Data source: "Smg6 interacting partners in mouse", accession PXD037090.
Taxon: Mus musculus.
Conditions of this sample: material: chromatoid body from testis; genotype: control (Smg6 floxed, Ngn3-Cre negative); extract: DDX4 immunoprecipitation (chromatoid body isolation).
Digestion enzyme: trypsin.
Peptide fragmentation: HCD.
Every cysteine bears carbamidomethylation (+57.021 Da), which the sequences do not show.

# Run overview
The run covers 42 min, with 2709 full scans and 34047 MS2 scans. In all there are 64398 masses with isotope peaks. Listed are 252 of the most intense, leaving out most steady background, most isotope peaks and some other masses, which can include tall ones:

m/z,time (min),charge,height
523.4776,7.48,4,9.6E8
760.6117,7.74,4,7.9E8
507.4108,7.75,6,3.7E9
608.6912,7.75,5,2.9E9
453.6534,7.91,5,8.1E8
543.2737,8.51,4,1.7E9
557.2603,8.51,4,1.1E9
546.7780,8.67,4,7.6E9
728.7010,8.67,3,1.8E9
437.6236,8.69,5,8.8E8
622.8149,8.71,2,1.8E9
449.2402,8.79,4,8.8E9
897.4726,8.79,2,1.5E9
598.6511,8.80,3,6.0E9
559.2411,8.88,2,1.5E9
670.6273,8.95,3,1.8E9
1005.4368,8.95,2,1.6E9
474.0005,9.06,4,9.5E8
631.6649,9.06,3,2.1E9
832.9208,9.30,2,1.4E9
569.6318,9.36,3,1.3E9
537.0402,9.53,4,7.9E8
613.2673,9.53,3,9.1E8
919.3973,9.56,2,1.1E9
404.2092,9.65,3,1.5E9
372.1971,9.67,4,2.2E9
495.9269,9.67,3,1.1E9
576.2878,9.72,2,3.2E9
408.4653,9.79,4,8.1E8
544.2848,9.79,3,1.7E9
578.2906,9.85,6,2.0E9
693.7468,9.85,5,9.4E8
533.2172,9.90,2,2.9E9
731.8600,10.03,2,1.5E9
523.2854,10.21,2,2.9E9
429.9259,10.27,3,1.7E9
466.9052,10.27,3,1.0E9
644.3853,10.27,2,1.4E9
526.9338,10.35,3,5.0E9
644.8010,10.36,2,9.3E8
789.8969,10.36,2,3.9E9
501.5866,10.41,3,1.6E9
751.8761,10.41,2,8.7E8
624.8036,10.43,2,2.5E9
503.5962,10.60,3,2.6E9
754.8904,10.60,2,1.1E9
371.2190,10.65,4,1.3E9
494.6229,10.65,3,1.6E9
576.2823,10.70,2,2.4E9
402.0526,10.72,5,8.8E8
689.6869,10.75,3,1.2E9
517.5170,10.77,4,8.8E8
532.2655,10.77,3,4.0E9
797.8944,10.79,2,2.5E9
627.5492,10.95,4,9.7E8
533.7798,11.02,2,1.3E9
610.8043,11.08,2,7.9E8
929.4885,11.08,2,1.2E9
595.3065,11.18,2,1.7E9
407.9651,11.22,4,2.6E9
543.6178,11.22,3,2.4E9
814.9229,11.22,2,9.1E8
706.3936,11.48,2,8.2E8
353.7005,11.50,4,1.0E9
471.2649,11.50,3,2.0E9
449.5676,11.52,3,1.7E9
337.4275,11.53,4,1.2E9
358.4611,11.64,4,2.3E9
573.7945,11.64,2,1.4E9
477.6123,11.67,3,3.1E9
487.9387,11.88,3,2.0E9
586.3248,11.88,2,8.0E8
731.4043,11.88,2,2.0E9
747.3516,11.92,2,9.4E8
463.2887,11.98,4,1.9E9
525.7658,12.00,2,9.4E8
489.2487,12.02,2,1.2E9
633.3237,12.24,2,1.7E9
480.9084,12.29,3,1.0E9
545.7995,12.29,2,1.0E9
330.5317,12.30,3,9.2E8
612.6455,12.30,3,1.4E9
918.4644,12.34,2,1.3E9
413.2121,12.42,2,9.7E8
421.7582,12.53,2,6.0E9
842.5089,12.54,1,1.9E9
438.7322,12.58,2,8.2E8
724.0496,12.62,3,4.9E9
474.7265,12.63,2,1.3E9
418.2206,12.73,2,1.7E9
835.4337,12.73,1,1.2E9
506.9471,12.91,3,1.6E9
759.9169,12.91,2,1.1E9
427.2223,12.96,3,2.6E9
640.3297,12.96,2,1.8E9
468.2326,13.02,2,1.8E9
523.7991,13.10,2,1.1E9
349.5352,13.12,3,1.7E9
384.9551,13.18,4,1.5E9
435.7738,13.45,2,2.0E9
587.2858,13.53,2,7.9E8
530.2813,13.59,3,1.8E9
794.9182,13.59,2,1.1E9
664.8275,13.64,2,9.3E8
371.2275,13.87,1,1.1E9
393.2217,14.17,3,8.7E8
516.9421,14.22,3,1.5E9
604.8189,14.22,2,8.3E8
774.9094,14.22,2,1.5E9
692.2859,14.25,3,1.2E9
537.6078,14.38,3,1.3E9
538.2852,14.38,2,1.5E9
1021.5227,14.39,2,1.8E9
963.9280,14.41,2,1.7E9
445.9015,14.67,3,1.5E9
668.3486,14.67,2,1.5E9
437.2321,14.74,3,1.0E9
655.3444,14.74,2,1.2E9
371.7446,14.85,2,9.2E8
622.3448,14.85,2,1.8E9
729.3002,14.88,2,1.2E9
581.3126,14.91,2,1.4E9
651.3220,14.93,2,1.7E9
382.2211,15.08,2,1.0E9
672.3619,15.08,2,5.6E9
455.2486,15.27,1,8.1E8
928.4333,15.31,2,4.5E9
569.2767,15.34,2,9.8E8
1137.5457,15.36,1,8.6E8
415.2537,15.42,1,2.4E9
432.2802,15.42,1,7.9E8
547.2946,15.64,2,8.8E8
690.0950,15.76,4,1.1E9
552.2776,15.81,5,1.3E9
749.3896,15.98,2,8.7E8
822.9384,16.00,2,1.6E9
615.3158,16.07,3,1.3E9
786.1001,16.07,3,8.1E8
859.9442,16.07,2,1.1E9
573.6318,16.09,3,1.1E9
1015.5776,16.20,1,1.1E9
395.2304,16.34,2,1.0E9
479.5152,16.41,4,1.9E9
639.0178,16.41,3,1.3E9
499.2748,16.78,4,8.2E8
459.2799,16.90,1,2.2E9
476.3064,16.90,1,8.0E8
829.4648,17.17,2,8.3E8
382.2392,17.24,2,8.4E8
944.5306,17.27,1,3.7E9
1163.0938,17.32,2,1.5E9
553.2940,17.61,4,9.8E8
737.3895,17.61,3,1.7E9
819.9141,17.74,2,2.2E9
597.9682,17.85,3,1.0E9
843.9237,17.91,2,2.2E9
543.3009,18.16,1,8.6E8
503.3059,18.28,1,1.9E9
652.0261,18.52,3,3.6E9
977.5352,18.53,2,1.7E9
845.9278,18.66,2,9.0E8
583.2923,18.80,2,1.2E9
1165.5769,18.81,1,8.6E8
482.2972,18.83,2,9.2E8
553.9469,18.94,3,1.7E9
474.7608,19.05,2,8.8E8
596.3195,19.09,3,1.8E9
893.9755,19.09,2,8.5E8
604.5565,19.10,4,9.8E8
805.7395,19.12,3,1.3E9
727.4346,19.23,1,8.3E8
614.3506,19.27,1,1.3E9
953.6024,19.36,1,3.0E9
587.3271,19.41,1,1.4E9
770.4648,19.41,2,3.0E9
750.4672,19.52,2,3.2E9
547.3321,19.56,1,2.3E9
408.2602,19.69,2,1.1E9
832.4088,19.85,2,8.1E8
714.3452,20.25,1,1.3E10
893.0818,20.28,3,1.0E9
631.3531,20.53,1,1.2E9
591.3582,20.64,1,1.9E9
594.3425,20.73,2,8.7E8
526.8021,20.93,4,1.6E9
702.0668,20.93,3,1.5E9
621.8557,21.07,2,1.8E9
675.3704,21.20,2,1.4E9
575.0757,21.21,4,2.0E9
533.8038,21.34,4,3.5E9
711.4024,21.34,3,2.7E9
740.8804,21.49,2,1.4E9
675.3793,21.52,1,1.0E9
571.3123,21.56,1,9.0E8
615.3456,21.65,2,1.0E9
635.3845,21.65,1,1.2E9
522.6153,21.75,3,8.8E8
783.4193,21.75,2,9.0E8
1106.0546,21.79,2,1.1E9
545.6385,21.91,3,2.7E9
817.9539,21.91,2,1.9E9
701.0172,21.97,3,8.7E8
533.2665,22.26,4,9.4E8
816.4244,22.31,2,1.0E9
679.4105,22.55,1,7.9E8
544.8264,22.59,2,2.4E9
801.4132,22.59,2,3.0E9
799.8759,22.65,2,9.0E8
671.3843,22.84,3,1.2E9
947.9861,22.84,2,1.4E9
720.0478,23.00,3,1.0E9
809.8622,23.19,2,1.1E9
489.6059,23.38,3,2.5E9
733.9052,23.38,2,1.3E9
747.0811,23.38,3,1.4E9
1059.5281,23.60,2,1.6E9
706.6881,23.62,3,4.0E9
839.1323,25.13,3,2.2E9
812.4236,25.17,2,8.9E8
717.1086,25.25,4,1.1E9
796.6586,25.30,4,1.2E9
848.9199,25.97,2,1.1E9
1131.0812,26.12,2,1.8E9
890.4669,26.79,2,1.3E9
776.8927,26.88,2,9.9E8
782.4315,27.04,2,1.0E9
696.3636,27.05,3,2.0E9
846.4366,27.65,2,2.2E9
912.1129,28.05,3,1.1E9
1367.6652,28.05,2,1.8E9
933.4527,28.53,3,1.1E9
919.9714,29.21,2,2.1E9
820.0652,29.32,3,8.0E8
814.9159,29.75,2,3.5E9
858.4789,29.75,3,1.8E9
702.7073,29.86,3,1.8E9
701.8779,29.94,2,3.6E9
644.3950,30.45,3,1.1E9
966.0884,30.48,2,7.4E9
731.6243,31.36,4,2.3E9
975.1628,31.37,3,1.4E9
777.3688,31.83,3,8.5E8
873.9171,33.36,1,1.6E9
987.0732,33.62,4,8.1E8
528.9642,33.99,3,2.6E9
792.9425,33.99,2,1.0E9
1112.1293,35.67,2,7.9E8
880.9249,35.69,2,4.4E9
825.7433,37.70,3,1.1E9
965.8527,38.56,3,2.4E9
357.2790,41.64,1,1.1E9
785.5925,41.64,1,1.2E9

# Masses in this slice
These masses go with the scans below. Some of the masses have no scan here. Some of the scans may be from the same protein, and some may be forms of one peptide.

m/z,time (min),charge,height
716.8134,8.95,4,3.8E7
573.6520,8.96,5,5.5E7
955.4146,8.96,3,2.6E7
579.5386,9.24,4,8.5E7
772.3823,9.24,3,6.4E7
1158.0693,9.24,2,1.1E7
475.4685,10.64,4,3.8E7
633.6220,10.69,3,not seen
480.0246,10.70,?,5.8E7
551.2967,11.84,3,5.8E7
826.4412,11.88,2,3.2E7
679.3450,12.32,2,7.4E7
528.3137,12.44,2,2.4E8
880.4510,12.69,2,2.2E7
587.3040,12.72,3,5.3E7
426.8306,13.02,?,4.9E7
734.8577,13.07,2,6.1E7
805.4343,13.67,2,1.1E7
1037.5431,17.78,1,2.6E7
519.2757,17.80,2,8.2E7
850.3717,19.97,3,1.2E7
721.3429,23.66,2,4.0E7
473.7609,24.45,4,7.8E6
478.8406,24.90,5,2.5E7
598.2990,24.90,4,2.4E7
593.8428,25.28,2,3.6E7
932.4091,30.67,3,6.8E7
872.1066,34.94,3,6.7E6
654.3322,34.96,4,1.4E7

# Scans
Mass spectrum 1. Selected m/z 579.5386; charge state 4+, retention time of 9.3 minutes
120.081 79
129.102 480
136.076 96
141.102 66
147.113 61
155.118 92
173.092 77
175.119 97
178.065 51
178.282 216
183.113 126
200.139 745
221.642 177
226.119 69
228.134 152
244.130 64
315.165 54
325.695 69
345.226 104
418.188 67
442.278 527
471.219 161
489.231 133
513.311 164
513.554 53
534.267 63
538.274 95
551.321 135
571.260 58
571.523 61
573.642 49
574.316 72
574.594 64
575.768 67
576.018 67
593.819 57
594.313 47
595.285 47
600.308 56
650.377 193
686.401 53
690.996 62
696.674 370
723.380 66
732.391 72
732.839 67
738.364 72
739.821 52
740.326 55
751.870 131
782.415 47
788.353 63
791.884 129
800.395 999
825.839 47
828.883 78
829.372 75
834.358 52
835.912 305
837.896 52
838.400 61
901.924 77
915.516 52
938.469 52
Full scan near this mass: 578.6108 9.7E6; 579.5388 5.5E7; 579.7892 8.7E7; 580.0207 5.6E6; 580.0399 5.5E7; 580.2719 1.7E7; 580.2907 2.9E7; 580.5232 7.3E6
Rank 1: NISSDKAPGSGDRASGSSQAPGLR (prob. 99%)
From: A-kinase anchor protein 3 (Akap3, O88987)
Peak labels:
175.119: y1+
200.139: a2+
221.642: y4++
226.119: internal APG
228.134: b2+
244.130: internal DK
315.165: b3+
345.226: y3+
442.278: y4+
513.311: y5+
593.819: y12++
600.308: y19+++
696.674: y22+++
751.870: y16++
791.884: y17-NH3++
800.395: y17++
828.883: b18-H2O++
829.372: b18-NH3++
835.912: y18++
837.896: b18++
838.400: b18++ iso1
901.924: b19++

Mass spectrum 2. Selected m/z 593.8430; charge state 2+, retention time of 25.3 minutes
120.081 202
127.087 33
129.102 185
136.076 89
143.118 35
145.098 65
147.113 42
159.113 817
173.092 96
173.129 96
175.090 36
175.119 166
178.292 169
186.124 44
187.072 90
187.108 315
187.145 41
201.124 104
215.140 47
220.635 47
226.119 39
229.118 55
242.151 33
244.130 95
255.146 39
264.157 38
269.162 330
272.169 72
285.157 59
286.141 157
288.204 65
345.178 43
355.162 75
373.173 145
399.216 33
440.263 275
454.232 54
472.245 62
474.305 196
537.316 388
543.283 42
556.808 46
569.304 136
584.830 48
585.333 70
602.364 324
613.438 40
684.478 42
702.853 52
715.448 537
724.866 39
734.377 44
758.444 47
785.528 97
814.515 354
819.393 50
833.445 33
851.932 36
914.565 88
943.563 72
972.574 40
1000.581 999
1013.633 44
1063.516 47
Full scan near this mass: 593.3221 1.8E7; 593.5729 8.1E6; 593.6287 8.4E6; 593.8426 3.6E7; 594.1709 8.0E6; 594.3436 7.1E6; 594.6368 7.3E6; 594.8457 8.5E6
Rank 1: SVGEVLQSVLR (prob. 99%)
From: A-kinase anchor protein 3 (Akap3, O88987)
Peak labels:
159.113: a2+
175.119: y1+
187.072: internal GE
187.108: b2+
201.124: internal EV-CO
226.119: b3-H2O+
229.118: internal EV
242.151: internal LQ
244.130: b3+
286.141: internal VGE
288.204: y2+
345.178: a4+
355.162: b4-H2O+
373.173: b4+
454.232: b5-H2O+
472.245: b5+
474.305: y4+
602.364: y5+
715.448: y6+
814.515: y7+
943.563: y8+
1000.581: y9+
Probably mixed in: TAVETAVLLLR (2+, m/z 593.36): b2+ 173.092, y5+ 613.438, y6+ 684.478, y7+ 785.528, y8+ 914.565, y9+ 1013.633

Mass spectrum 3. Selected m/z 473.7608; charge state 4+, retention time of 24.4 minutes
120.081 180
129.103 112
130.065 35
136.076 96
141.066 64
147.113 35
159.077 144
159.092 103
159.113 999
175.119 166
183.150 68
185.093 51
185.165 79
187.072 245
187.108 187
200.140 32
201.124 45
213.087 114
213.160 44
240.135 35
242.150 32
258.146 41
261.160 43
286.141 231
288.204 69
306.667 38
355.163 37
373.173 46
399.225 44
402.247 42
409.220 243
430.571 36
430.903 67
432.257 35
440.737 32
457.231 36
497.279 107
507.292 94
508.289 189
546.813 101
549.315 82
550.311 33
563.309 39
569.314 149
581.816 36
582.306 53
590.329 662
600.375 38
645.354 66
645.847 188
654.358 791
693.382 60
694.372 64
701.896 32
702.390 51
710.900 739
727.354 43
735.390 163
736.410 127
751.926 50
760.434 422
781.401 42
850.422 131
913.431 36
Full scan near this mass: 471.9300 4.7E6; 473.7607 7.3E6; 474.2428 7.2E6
Relative to scan 2, the neutral mass is about 705.34 Da heavier. The peaks in common include scan 2's b2+, b4+ and y1+.
Rank 1: SVGEVLQSVLRYEKER (prob. 99%)
From: A-kinase anchor protein 3 (Akap3, O88987)
Peak labels:
136.076: imm(Y)
159.077: internal GE-CO
159.113: a2+
175.119: y1+
185.165: internal VL-CO
187.072: internal GE
187.108: b2+
213.160: internal VL
240.135: internal EK-H2O
242.150: internal LQ
258.146: internal EK
286.141: internal VGE
355.163: b4-H2O+
373.173: b4+
399.225: internal GEVL
432.257: y3+
440.737: y6++
497.279: y7++
507.292: y12+++
546.813: y8++
550.311: y13+++
569.314: y14+++
581.816: y9-NH3++
590.329: y9++
645.354: y10-H2O++
645.847: y10-NH3++
654.358: y10++
701.896: y11-H2O++
702.390: y11-NH3++
710.900: y11++
751.926: y12-NH3++
760.434: y12++

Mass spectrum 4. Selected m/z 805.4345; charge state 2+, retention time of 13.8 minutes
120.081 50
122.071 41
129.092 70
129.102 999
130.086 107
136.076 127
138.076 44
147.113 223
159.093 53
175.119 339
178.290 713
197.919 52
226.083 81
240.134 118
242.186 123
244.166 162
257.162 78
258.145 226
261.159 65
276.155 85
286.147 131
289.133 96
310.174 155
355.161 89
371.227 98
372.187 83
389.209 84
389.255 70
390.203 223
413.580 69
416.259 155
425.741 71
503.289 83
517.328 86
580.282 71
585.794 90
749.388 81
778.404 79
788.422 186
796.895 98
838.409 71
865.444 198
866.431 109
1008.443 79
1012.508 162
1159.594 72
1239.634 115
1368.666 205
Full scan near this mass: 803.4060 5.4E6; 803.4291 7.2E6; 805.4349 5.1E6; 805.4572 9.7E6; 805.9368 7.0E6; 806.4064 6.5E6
Rank 1: LKENLFSTCKLEK (prob. 99%)
From: A-kinase anchor protein 3 (Akap3, O88987)
Peak labels:
120.081: imm(F)
129.102: y1-H2O+
130.086: y1-NH3+
147.113: y1+
242.186: b2+
258.145: y2-H2O+
276.155: y2+
371.227: b3+
372.187: internal KEN
517.328: y4+
778.404: y6+
865.444: y7+
1012.508: y8+
1239.634: y10+
1368.666: y11+

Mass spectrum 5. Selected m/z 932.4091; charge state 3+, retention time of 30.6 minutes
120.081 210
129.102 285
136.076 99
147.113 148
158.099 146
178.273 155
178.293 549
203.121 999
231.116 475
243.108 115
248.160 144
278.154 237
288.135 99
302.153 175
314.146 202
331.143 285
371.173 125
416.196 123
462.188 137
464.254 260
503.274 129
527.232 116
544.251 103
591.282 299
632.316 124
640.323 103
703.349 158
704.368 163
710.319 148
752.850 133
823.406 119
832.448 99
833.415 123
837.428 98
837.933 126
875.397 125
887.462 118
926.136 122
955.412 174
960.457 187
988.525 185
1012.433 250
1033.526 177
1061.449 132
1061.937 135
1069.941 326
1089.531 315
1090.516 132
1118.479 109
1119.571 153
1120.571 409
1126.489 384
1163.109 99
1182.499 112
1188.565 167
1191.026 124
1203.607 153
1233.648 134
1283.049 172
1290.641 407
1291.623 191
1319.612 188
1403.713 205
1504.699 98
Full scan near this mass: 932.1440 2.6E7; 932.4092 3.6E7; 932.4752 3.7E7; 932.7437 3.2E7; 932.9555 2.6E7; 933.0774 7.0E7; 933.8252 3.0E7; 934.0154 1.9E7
Rank 1: MVANQLDNCMNGQMVEHLMDSVMK (prob. 99%)
From: A-kinase anchor protein 3 (Akap3, O88987)
Peak labels:
129.102: y1-H2O+
147.113: y1+
203.121: a2+
231.116: b2+
243.108: internal NQ
278.154: y2+
302.153: b3+
314.146: internal ANQ
416.196: b4+
464.254: y4+
527.232: b5-NH3+
544.251: b5+
710.319: y6+
752.850: y13++
823.406: y7+
875.397: y15++
955.412: y16++
960.457: y8+
1012.433: y17++
1069.941: y18++
1126.489: y19++
1188.565: y10+
1283.049: y22++
1319.612: y11+
1504.699: y13+
Probably mixed in: AVCMLSNTTAIAEAWAR (2+, m/z 932.96): b3+ 331.143, y4+ 503.274, y5+ 632.316, y6+ 703.349, y9+ 988.525, y11+ 1203.607, y12+ 1290.641

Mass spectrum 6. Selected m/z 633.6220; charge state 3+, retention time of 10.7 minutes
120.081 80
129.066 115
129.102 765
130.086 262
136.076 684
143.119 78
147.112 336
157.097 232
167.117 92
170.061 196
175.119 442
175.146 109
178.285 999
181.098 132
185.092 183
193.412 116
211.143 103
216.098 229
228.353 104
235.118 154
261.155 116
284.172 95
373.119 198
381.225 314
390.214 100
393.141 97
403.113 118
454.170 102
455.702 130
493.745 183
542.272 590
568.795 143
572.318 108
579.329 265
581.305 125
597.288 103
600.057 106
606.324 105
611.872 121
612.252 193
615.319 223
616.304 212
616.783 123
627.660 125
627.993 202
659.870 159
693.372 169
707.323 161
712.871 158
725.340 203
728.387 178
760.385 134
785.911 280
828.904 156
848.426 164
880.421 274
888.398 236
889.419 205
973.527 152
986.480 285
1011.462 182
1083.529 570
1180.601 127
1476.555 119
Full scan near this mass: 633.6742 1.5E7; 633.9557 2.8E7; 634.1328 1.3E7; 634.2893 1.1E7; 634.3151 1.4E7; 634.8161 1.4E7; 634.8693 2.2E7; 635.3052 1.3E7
Rank 1: CVHQSLYMGDEPTPHK (prob. 99%)
From: A-kinase anchor protein 3 (Akap3, O88987)
Peak labels:
129.102: y1-H2O+
130.086: y1-NH3+
136.076: imm(Y)
147.112: y1+
284.172: y2+
381.225: y3+
579.329: y5+
612.252: b5+
707.323: b6-H2O+
725.340: b6+
880.421: y8+
888.398: b7+
1011.462: y9+

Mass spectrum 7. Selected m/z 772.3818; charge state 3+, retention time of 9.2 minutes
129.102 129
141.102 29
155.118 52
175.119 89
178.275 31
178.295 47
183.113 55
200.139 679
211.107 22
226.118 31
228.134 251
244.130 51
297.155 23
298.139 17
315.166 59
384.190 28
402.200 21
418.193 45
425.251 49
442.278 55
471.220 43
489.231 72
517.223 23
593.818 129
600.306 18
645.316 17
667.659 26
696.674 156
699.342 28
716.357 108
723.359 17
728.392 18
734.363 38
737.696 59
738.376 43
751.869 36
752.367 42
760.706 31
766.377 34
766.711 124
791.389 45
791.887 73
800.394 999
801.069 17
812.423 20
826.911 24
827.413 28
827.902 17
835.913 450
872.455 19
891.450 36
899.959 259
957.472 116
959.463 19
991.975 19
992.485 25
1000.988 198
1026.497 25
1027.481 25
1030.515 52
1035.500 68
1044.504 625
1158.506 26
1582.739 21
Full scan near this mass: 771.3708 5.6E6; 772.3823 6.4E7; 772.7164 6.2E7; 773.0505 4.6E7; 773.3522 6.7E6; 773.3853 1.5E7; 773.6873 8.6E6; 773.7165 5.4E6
Same neutral mass as scan 1, in a different charge state and at about the same time. Recurring here: that scan's b3+, y1+, y4+, y12++, y16++, y17++, y18++ and y22+++.
Rank 1: NISSDKAPGSGDRASGSSQAPGLR (prob. 99%)
From: A-kinase anchor protein 3 (Akap3, O88987)
Peak labels:
175.119: y1+
200.139: a2+
211.107: b2-NH3+
226.118: internal APG
228.134: b2+
244.130: internal DK
297.155: b3-H2O+
298.139: b3-NH3+
315.166: b3+
384.190: b4-H2O+
402.200: b4+
418.193: internal SSDK
425.251: y4-NH3+
442.278: y4+
489.231: a5+
517.223: b5+
593.818: y12++
645.316: b6+
667.659: y21+++
696.674: y22+++
716.357: b7+
723.359: y15++
734.363: y23+++
751.869: y16++
752.367: y16++ iso1
766.377: prec-H2O+++
766.711: prec-NH3+++
791.389: y17-H2O++
791.887: y17-NH3++
800.394: y17++
826.911: y18-H2O++
827.413: y18-H2O++ iso1
835.913: y18++
872.455: y9+
891.450: y19-NH3++
899.959: y19++
957.472: b10+
991.975: y21-H2O++
992.485: y21-NH3++
1000.988: y21++
1030.515: y11+
1035.500: y22-H2O++
1044.504: y22++
1582.739: y17-NH3+

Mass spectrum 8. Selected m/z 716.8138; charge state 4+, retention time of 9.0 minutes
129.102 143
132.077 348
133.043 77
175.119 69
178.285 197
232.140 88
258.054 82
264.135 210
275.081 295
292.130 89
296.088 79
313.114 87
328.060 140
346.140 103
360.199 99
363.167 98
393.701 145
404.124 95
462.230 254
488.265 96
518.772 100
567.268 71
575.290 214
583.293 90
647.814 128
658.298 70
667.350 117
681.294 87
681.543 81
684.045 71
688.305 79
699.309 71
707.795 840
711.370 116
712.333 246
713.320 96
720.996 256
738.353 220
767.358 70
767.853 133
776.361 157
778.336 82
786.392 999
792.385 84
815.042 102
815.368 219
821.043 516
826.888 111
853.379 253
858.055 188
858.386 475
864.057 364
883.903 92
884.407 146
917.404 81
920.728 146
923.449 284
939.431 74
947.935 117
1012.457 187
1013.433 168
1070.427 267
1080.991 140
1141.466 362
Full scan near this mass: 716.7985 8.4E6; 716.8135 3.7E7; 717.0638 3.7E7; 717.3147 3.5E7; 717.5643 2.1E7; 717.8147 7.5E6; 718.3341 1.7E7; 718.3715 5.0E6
Rank 1: NCESNVHEQNTQEEEIHPCERPK (prob. 99%)
From: A-kinase anchor protein 3 (Akap3, O88987)
Peak labels:
129.102: y1-H2O+
133.043: imm(C(cam))
258.054: b2-NH3+
275.081: b2+
393.701: y6++
404.124: b3+
462.230: y7++
518.772: y8++
583.293: y9++
647.814: y10++
688.305: y22++++
712.333: y11++
720.996: y17+++
767.358: y12-H2O++
767.853: y12-NH3++
776.361: y12++
786.392: y6+
821.043: y20+++
826.888: y13++
864.057: y21+++
883.903: y14++
884.407: y14++ iso1
917.404: y22+++
923.449: y7+
939.431: y15-NH3++
947.935: y15++
1012.457: y16++
1080.991: y17++

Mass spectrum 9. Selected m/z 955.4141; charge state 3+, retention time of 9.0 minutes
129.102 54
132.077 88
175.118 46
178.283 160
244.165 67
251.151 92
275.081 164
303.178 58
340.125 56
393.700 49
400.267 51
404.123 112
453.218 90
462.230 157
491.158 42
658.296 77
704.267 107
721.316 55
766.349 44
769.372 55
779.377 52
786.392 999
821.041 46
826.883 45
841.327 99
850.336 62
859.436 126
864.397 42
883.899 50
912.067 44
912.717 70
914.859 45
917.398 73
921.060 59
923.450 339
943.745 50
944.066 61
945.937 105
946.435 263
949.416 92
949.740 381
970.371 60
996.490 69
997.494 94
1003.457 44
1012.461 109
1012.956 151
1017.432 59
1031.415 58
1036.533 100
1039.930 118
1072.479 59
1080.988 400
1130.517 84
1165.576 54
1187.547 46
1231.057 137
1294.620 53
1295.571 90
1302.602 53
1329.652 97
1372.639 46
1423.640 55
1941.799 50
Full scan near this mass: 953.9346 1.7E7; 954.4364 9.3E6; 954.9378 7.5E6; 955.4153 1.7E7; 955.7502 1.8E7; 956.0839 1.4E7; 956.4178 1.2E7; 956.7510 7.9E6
Same neutral mass as scan 8, in a different charge state and at about the same time. Shared peaks include scan 8's y7+, y7++, y13++, y14++, y16++, y17++, y20+++ and y22+++.
Rank 1: NCESNVHEQNTQEEEIHPCERPK (prob. 99%)
From: A-kinase anchor protein 3 (Akap3, O88987)
Peak labels:
129.102: y1-H2O+
244.165: y2+
251.151: internal IH
275.081: b2+
393.700: y6++
400.267: y3+
404.123: b3+
453.218: y7-H2O++
462.230: y7++
491.158: b4+
704.267: b6+
769.372: y6-NH3+
786.392: y6+
821.041: y20+++
826.883: y13++
841.327: b7+
850.336: b14++
883.899: y14++
914.859: b15++
917.398: y22+++
923.450: y7+
949.416: prec-H2O+++
949.740: prec-NH3+++
970.371: b8+
1003.457: y16-H2O++
1012.461: y16++
1012.956: y16++ iso1
1031.415: b17-NH3++
1036.533: y8+
1039.930: b17++
1072.479: y17-NH3++
1080.988: y17++
1130.517: y18++
1165.576: y9+
1187.547: y19++
1231.057: y20++
1294.620: y10+
1295.571: y21++
1941.799: b16+

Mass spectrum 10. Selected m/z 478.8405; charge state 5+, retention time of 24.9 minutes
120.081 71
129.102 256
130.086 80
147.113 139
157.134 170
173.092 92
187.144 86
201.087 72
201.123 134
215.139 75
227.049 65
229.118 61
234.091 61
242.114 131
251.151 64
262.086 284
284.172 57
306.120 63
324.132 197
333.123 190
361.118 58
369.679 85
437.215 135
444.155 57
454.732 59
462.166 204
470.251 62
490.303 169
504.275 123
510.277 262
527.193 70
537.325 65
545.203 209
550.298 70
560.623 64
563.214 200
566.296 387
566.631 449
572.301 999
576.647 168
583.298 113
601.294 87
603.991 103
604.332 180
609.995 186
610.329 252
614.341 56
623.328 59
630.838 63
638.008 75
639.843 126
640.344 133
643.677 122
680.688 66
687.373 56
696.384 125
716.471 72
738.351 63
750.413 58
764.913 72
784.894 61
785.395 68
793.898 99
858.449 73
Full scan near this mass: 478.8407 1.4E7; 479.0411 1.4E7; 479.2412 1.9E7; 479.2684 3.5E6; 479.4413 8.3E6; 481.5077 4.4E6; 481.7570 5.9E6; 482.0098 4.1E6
Rank 1: TCAETLGEHIIKEGLHMWHK (prob. 99%)
From: A-kinase anchor protein 3 (Akap3, O88987)
Peak labels:
129.102: y1-H2O+
130.086: y1-NH3+
147.113: y1+
173.092: internal AE-CO
187.144: internal TL-CO
201.087: internal AE
215.139: internal TL
234.091: a2+
251.151: internal HI
262.086: b2+
284.172: y2+
306.120: internal GEH-H2O
324.132: internal GEH
333.123: b3+
361.118: internal CAE
369.679: y5++
437.215: internal LGEH
444.155: b4-H2O+
454.732: y7++
462.166: b4+
470.251: y3+
510.277: y12+++
545.203: b5-H2O+
563.214: b5+
572.301: y14+++
583.298: y9++
601.294: y4+
609.995: y15+++
610.329: y15+++ iso1
630.838: y10-H2O++
639.843: y10++
640.344: y10++ iso1
643.677: y16+++
687.373: y11-H2O++
696.384: y11++
738.351: y5+
764.913: y12++

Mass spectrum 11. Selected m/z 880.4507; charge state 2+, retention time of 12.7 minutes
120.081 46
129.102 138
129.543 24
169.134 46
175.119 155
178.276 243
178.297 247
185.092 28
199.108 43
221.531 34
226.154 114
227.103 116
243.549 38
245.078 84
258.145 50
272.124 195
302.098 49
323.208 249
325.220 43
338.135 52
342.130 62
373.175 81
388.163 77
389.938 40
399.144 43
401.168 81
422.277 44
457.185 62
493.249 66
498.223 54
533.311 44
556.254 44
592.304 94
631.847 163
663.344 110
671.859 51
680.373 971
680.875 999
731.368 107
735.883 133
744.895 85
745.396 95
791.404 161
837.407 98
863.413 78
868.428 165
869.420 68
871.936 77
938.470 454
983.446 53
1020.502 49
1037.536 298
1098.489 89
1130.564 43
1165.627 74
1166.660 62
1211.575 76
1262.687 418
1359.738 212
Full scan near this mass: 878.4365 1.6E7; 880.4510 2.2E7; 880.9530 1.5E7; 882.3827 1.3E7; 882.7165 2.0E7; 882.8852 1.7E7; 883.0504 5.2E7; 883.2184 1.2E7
Rank 1: VGDEPPKVFQASTQTR (prob. 99%)
From: Myeloid leukemia factor 1 (Mlf1, Q9QWV4)
Peak labels:
120.081: imm(F)
129.102: a2+
175.119: y1+
199.108: internal EP-CO
226.154: internal PK
227.103: internal EP
245.078: internal DE
272.124: b3+
302.098: internal GDE
323.208: internal PPK
342.130: internal DEP
373.175: a4+
401.168: b4+
422.277: internal PPKV
498.223: b5+
592.304: y5+
631.847: y11++
663.344: y6+
671.859: y12-NH3++
680.373: y12++
680.875: y12++ iso1
735.883: y13-H2O++
744.895: y13++
745.396: y13++ iso1
791.404: y7+
871.936: prec-NH3++
938.470: y8+
1020.502: y9-NH3+
1037.536: y9+
1165.627: y10+
1262.687: y11+
1359.738: y12+

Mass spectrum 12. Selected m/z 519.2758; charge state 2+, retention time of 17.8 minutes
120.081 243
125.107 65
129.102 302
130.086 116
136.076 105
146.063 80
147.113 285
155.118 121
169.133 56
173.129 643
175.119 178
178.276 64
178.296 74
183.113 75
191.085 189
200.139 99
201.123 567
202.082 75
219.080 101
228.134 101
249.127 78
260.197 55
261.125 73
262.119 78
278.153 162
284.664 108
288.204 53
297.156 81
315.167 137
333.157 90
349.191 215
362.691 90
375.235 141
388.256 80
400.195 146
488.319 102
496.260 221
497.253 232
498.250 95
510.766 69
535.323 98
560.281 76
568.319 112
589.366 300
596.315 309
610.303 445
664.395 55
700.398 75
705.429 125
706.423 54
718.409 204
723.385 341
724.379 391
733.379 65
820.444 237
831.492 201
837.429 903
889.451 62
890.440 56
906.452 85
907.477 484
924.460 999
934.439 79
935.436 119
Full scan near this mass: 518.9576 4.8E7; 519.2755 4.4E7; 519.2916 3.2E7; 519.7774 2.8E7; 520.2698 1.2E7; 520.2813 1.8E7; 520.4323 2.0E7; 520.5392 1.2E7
Rank 1: LSNLNFAMK (prob. 99%)
From: A-kinase anchor protein 3 (Akap3, O88987)
Peak labels:
120.081: imm(F)
129.102: y1-H2O+
130.086: y1-NH3+
147.113: y1+
173.129: a2+
183.113: b2-H2O+
200.139: internal NL-CO
201.123: b2+
202.082: internal SN
228.134: internal NL
261.125: y2-NH3+
262.119: internal NF
278.153: y2+
297.156: b3-H2O+
315.167: b3+
333.157: internal NFA
349.191: y3+
496.260: y4+
510.766: prec-NH3++
610.303: y5+
723.385: y6+
837.429: y7+
906.452: y8-H2O+
924.460: y8+

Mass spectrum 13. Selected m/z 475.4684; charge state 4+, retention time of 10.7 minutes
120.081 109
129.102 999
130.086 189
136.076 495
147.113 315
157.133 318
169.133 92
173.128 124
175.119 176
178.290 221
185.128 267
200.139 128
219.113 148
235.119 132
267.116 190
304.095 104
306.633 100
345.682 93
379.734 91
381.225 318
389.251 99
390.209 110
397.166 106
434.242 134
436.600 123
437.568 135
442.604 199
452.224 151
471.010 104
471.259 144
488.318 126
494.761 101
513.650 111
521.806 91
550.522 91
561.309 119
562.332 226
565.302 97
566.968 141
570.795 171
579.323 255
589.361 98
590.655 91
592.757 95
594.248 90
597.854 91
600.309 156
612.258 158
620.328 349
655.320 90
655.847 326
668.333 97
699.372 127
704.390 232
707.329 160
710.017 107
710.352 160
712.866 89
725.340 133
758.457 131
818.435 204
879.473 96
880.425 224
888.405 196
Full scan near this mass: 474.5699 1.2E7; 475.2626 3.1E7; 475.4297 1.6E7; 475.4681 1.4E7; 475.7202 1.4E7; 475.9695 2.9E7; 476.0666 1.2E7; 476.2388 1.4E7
The same neutral mass as scan 6, at another charge and at about the same time. The peaks in common include that scan's b5+, b6+, b7+, y1+, y3+, y5+ and y8+.
Rank 1: CVHQSLYMGDEPTPHK (prob. 99%)
From: A-kinase anchor protein 3 (Akap3, O88987)
Peak labels:
129.102: y1-H2O+
130.086: y1-NH3+
136.076: imm(Y)
147.113: y1+
304.095: internal MGD
306.633: b5++
345.682: y6-H2O++
381.225: y3+
397.166: b3+
452.224: internal VHQS
561.309: y5-H2O+
579.323: y5+
594.248: b5-H2O+
612.258: b5+
707.329: b6-H2O+
725.340: b6+
880.425: y8+
888.405: b7+

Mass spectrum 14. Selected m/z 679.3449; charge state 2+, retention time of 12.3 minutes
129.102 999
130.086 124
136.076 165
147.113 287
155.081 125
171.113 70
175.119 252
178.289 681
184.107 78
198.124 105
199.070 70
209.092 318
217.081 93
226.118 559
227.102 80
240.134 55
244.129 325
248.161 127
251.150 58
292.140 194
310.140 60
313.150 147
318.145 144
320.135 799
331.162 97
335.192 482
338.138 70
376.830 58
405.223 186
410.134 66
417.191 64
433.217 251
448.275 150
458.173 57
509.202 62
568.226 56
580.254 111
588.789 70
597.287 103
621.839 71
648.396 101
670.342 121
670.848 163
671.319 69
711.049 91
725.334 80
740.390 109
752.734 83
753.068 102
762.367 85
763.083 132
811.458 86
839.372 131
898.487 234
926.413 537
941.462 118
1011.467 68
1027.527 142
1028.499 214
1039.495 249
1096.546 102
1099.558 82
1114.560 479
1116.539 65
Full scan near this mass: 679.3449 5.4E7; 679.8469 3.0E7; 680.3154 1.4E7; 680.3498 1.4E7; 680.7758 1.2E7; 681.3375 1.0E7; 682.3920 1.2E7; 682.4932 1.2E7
Rank 1: DKSESYSLISTK (prob. 99%)
From: A-kinase anchor protein 3 (Akap3, O88987)
Peak labels:
129.102: y1-H2O+
130.086: y1-NH3+
136.076: imm(Y)
147.113: y1+
226.118: b2-H2O+
227.102: b2-NH3+
244.129: b2+
248.161: y2+
313.150: b3-H2O+
331.162: b3+
335.192: y3+
448.275: y4+
597.287: b11-H2O++
621.839: y11++
648.396: y6+
670.342: prec-H2O++
670.848: prec-H2O++ iso1
811.458: y7+
898.487: y8+
1027.527: y9+
1096.546: y10-H2O+
1114.560: y10+

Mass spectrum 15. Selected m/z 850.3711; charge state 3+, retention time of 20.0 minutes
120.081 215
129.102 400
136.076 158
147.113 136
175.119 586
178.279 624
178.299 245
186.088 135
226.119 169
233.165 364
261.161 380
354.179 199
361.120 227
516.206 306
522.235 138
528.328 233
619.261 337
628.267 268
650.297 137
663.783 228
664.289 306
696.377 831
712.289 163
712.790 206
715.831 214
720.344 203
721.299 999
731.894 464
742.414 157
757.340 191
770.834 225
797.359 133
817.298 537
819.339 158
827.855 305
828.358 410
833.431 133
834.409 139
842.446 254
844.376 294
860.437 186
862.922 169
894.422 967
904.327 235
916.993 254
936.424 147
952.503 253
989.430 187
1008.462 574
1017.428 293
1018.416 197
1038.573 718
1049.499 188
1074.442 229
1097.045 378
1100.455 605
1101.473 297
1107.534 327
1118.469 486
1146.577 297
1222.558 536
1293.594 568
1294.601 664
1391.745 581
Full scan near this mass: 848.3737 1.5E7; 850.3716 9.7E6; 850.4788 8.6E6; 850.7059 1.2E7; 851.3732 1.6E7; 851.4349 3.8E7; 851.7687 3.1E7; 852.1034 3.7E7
Rank 1: ERDDGEDSLTHADVNPFQTMDR isolated at M+1 (prob. 99%)
From: Myeloid leukemia factor 1 (Mlf1, Q9QWV4)
Peak labels:
120.081: imm(F)
175.119: y1+
516.206: b4+
522.235: y4+
619.261: b11-H2O++
628.267: b11++
650.297: y5+
663.783: b12++
664.289: b12++ iso1
712.289: b13-H2O++
712.790: b13-NH3++
715.831: y12++
721.299: b13++
757.340: y13-H2O++
770.834: b14++
797.359: y6+
817.298: b7+
819.339: b15-NH3++
827.855: b15++
828.358: b15++ iso1
844.376: prec-NH3+++
894.422: y7+
904.327: b8+
1008.462: y8+
1017.428: b9+
1100.455: b10-H2O+
1107.534: y9+
1118.469: b10+
1222.558: y10+
1293.594: y11+
1294.601: y11+ iso1

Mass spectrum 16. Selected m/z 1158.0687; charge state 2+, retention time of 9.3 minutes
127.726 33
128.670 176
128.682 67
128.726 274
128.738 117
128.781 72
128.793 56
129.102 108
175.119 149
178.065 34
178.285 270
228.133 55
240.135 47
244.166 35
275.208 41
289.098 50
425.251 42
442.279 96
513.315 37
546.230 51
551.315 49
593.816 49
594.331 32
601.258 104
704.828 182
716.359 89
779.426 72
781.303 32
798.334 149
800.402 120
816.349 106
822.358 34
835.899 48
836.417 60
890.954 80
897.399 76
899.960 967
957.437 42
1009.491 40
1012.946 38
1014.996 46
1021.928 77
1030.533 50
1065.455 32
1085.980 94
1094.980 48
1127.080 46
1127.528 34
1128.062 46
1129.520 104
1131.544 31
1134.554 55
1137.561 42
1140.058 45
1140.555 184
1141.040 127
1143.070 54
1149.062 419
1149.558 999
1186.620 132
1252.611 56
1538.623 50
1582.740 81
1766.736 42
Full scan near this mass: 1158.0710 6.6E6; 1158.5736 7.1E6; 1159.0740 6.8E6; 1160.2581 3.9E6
Same neutral mass as scan 7, in a different charge state and at about the same time. Shared peaks include scan 7's b7+, y1+, y4+, y11+, y12++, y17++, y18++ and y19++.
Rank 1: NISSDKAPGSGDRASGSSQAPGLR (prob. 90%)
From: A-kinase anchor protein 3 (Akap3, O88987)
Peak labels:
175.119: y1+
228.133: b2+
425.251: y4-NH3+
442.279: y4+
513.315: y5+
593.816: y12++
716.359: b7+
800.402: y17++
835.899: y18++
890.954: y19-H2O++
899.960: y19++
1030.533: y11+
1129.520: b12+
1149.062: prec-H2O++
1149.558: prec-NH3++
1186.620: y12+
1582.740: y17-NH3+

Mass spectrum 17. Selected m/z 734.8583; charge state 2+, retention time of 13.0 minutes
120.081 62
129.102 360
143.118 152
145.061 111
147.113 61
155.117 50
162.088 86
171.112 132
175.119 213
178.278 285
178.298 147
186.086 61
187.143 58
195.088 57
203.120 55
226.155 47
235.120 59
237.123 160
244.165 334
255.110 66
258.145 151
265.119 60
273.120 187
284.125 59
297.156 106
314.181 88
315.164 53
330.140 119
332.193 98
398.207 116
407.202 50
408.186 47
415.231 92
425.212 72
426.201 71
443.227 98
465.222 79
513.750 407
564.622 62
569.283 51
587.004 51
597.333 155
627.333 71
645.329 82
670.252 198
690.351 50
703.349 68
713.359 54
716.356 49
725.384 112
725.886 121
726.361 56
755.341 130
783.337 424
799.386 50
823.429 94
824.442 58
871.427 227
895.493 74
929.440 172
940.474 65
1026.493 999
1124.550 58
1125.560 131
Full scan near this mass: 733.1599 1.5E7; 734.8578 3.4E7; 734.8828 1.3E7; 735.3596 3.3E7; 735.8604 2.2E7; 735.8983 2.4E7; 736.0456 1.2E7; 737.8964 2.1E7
Rank 1: GLSGQPPEGCEIPK (prob. 99%)
From: A-kinase anchor protein 3 (Akap3, O88987)
Peak labels:
129.102: y1-H2O+
143.118: a2+
147.113: y1+
171.112: b2+
226.155: y2-H2O+
244.165: y2+
255.110: internal SGQ-H2O
258.145: b3+
273.120: internal SGQ
284.125: internal PEG
297.156: b4-H2O+
315.164: b4+
408.186: y7-NH3++
415.231: a5+
425.212: b5-H2O+
426.201: b5-NH3+
443.227: b5+
465.222: y8++
513.750: y9++
670.252: internal PPEGCE
703.349: y6+
929.440: y8+
1026.493: y9+

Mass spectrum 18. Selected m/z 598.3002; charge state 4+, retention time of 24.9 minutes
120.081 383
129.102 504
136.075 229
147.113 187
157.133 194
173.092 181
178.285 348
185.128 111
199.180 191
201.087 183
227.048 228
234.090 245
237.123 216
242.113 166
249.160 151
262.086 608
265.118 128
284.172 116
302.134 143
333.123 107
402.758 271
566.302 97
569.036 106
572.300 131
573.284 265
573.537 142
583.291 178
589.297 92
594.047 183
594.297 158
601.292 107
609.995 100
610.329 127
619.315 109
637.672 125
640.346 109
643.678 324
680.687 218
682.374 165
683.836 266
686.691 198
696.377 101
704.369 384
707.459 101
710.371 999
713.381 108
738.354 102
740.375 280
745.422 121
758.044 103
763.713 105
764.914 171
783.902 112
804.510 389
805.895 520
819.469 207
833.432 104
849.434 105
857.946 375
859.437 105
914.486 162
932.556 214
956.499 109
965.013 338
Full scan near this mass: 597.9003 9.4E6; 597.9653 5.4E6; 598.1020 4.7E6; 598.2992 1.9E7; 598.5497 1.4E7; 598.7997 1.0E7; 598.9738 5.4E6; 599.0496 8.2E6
Same neutral mass as scan 10, at another charge and at about the same time. Recurring here: scan 10's y1+, y2+, y4+, y5+, y12++, y14+++, y15+++ and y16+++.
Rank 1: TCAETLGEHIIKEGLHMWHK (prob. 99%)
From: A-kinase anchor protein 3 (Akap3, O88987)
Peak labels:
129.102: y1-H2O+
147.113: y1+
234.090: a2+
262.086: b2+
284.172: y2+
302.134: internal AET
333.123: b3+
572.300: y14+++
594.047: prec-NH3++++
594.297: prec-NH3++++ iso1
601.292: y4+
609.995: y15+++
610.329: y15+++ iso1
643.678: y16+++
686.691: y17+++
710.371: y18+++
738.354: y5+
763.713: y19+++
764.914: y12++
849.434: y14-NH3++
857.946: y14++
914.486: y15++
956.499: y16-NH3++
965.013: y16++

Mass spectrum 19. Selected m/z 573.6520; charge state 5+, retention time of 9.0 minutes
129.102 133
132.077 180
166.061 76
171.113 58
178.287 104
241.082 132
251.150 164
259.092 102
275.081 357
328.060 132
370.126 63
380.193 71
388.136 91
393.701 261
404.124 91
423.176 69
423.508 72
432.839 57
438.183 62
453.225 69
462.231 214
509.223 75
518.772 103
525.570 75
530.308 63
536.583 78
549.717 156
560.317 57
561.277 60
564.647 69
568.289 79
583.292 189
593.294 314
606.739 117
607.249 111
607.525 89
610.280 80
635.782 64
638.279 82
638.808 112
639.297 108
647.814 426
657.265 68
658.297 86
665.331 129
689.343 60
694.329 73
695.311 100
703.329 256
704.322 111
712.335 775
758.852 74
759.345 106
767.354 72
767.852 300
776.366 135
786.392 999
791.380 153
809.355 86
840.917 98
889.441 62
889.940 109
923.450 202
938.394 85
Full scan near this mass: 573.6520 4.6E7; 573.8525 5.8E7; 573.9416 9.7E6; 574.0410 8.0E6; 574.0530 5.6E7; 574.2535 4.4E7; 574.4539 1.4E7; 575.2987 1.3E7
Same neutral mass as scan 8, in a different charge state and at about the same time. The peaks in common include that scan's y6++, y7+, y7++, y8++, y9++, y10++, y11++ and y12++.
Rank 1: NCESNVHEQNTQEEEIHPCERPK (prob. 99%)
From: A-kinase anchor protein 3 (Akap3, O88987)
Peak labels:
129.102: y1-H2O+
241.082: internal EE-H2O
251.150: internal IH
259.092: internal EE
275.081: b2+
370.126: internal EEE-H2O
380.193: internal EIH
388.136: internal EEE
393.701: y6++
404.124: b3+
453.225: y7-H2O++
462.231: y7++
518.772: y8++
549.717: b9++
583.292: y9++
606.739: b10++
638.808: y10-H2O++
639.297: y10-NH3++
647.814: y10++
657.265: b11++
689.343: y5+
703.329: y11-H2O++
712.335: y11++
767.354: y12-H2O++
767.852: y12-NH3++
776.366: y12++
786.392: y6+
923.450: y7+

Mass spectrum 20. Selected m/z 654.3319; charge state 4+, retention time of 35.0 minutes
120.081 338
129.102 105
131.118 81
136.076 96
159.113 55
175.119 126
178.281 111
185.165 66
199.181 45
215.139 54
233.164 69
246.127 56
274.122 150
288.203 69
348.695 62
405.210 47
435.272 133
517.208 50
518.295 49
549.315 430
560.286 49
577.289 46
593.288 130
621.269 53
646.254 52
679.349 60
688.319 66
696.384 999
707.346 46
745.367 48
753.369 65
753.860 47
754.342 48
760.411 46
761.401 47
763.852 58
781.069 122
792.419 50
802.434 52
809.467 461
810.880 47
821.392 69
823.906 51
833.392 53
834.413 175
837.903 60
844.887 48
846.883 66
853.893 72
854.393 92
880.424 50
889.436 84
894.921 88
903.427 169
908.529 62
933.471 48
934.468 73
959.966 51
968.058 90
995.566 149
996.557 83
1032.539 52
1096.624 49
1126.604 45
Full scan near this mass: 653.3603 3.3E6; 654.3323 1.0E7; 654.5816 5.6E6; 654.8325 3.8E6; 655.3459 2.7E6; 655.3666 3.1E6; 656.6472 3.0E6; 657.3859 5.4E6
Rank 1: ICDQEQTEKKDLMSVIFNFIR (prob. 99%)
From: A-kinase anchor protein 3 (Akap3, O88987)
Peak labels:
120.081: imm(F)
175.119: y1+
246.127: a2+
274.122: b2+
288.203: y2+
348.695: y5++
435.272: y3+
517.208: b4+
549.315: y4+
646.254: b5+
679.349: y5-NH3+
688.319: b11++
696.384: y5+
781.069: y19+++
809.467: y6+
834.413: y20+++
844.887: b14-H2O++
853.893: b14++
854.393: b14++ iso1
894.921: b15-NH3++
903.427: b15++
908.529: y7+
959.966: b16++
995.566: y8+
1126.604: y9+

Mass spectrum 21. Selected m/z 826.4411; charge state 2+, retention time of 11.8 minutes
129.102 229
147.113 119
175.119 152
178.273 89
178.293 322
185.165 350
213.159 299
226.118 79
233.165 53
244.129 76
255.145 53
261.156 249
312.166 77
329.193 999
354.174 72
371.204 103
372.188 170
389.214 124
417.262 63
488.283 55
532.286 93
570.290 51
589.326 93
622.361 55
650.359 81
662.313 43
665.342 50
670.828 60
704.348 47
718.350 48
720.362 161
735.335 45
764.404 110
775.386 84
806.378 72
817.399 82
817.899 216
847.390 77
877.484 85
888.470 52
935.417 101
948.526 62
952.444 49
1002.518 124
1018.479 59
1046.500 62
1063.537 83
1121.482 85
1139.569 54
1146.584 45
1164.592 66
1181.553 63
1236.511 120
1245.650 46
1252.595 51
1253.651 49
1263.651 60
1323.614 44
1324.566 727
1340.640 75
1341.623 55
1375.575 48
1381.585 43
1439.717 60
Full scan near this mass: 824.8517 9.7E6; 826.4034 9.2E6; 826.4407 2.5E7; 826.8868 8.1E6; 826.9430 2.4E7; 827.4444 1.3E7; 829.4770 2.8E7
Rank 1: VIVSNHNLADTVQNK (prob. 99%)
From: A-kinase anchor protein 3 (Akap3, O88987)
Peak labels:
129.102: y1-H2O+
147.113: y1+
185.165: a2+
213.159: b2+
244.129: y2-NH3+
261.156: y2+
371.204: y3-H2O+
372.188: y3-NH3+
389.214: y3+
488.283: y4+
532.286: b10++
570.290: y10++
589.326: y5+
622.361: a6+
650.359: b6+
662.313: y12-NH3++
670.828: y12++
704.348: y6+
720.362: y13++
764.404: b7+
775.386: y7+
877.484: b8+
888.470: y8+
948.526: b9+
1002.518: y9+
1063.537: b10+
1139.569: y10+
1146.584: b11-H2O+
1164.592: b11+
1245.650: b12-H2O+
1263.651: b12+
1323.614: y12-NH3+
1340.640: y12+
1439.717: y13+
Probably mixed in: IFRDGEEAGAYDGPR (2+, m/z 826.89): y1+ 175.119, y3+ 329.193, b3+ 417.262, b6+ 718.350, y7+ 735.335, y8+ 806.378, b7+ 847.390, y9+ 935.417, y11+ 1121.482, y12+ 1236.511, b12+ 1324.566

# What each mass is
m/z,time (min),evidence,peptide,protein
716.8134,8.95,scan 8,NCESNVHEQNTQEEEIHPCERPK,Akap3
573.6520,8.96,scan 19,NCESNVHEQNTQEEEIHPCERPK,Akap3
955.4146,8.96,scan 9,NCESNVHEQNTQEEEIHPCERPK,Akap3
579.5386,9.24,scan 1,NISSDKAPGSGDRASGSSQAPGLR,Akap3
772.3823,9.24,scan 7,NISSDKAPGSGDRASGSSQAPGLR,Akap3
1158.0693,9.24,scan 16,NISSDKAPGSGDRASGSSQAPGLR,Akap3
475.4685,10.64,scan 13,CVHQSLYMGDEPTPHK,Akap3
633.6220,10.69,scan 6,CVHQSLYMGDEPTPHK,Akap3
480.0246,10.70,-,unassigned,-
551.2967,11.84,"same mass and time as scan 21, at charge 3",VIVSNHNLADTVQNK,Akap3
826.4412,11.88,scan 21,VIVSNHNLADTVQNK,Akap3
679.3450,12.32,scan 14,DKSESYSLISTK,Akap3
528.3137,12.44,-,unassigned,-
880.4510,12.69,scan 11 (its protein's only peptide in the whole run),VGDEPPKVFQASTQTR,Mlf1 (rests on one peptide)
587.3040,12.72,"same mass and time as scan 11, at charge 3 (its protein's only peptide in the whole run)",VGDEPPKVFQASTQTR,Mlf1 (rests on one peptide)
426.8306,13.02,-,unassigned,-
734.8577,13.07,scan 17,GLSGQPPEGCEIPK,Akap3
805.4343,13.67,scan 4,LKENLFSTCKLEK,Akap3
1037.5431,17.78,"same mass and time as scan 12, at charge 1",LSNLNFAMK,Akap3
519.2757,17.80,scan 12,LSNLNFAMK,Akap3
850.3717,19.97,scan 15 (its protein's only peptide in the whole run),ERDDGEDSLTHADVNPFQTMDR isolated at M+1,Mlf1 (rests on one peptide)
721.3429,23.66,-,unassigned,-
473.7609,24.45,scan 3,SVGEVLQSVLRYEKER,Akap3
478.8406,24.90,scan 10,TCAETLGEHIIKEGLHMWHK,Akap3
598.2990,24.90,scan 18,TCAETLGEHIIKEGLHMWHK,Akap3
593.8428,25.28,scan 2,SVGEVLQSVLR,Akap3
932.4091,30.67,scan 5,MVANQLDNCMNGQMVEHLMDSVMK,Akap3
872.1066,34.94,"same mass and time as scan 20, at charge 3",ICDQEQTEKKDLMSVIFNFIR,Akap3
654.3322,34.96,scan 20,ICDQEQTEKKDLMSVIFNFIR,Akap3

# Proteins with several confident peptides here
- Scans 1, 2, 3, 4, 5, 6, 7, 8, 9, 10, 12, 13, 14, 16, 17, 18, 19, 20 and 21: 13 peptides of A-kinase anchor protein 3 (Akap3, O88987). These scans cover residues 155-170, 190-213, 401-412, 420-428, 433-445, 448-467, 581-601, 614-636, 667-690, 754-782 and 827-842 of its 864 residues.
- Scans 11 and 15: 2 peptides of Myeloid leukemia factor 1 (Mlf1, Q9QWV4). These scans cover residues 56-77 and 116-131 of its 267 residues.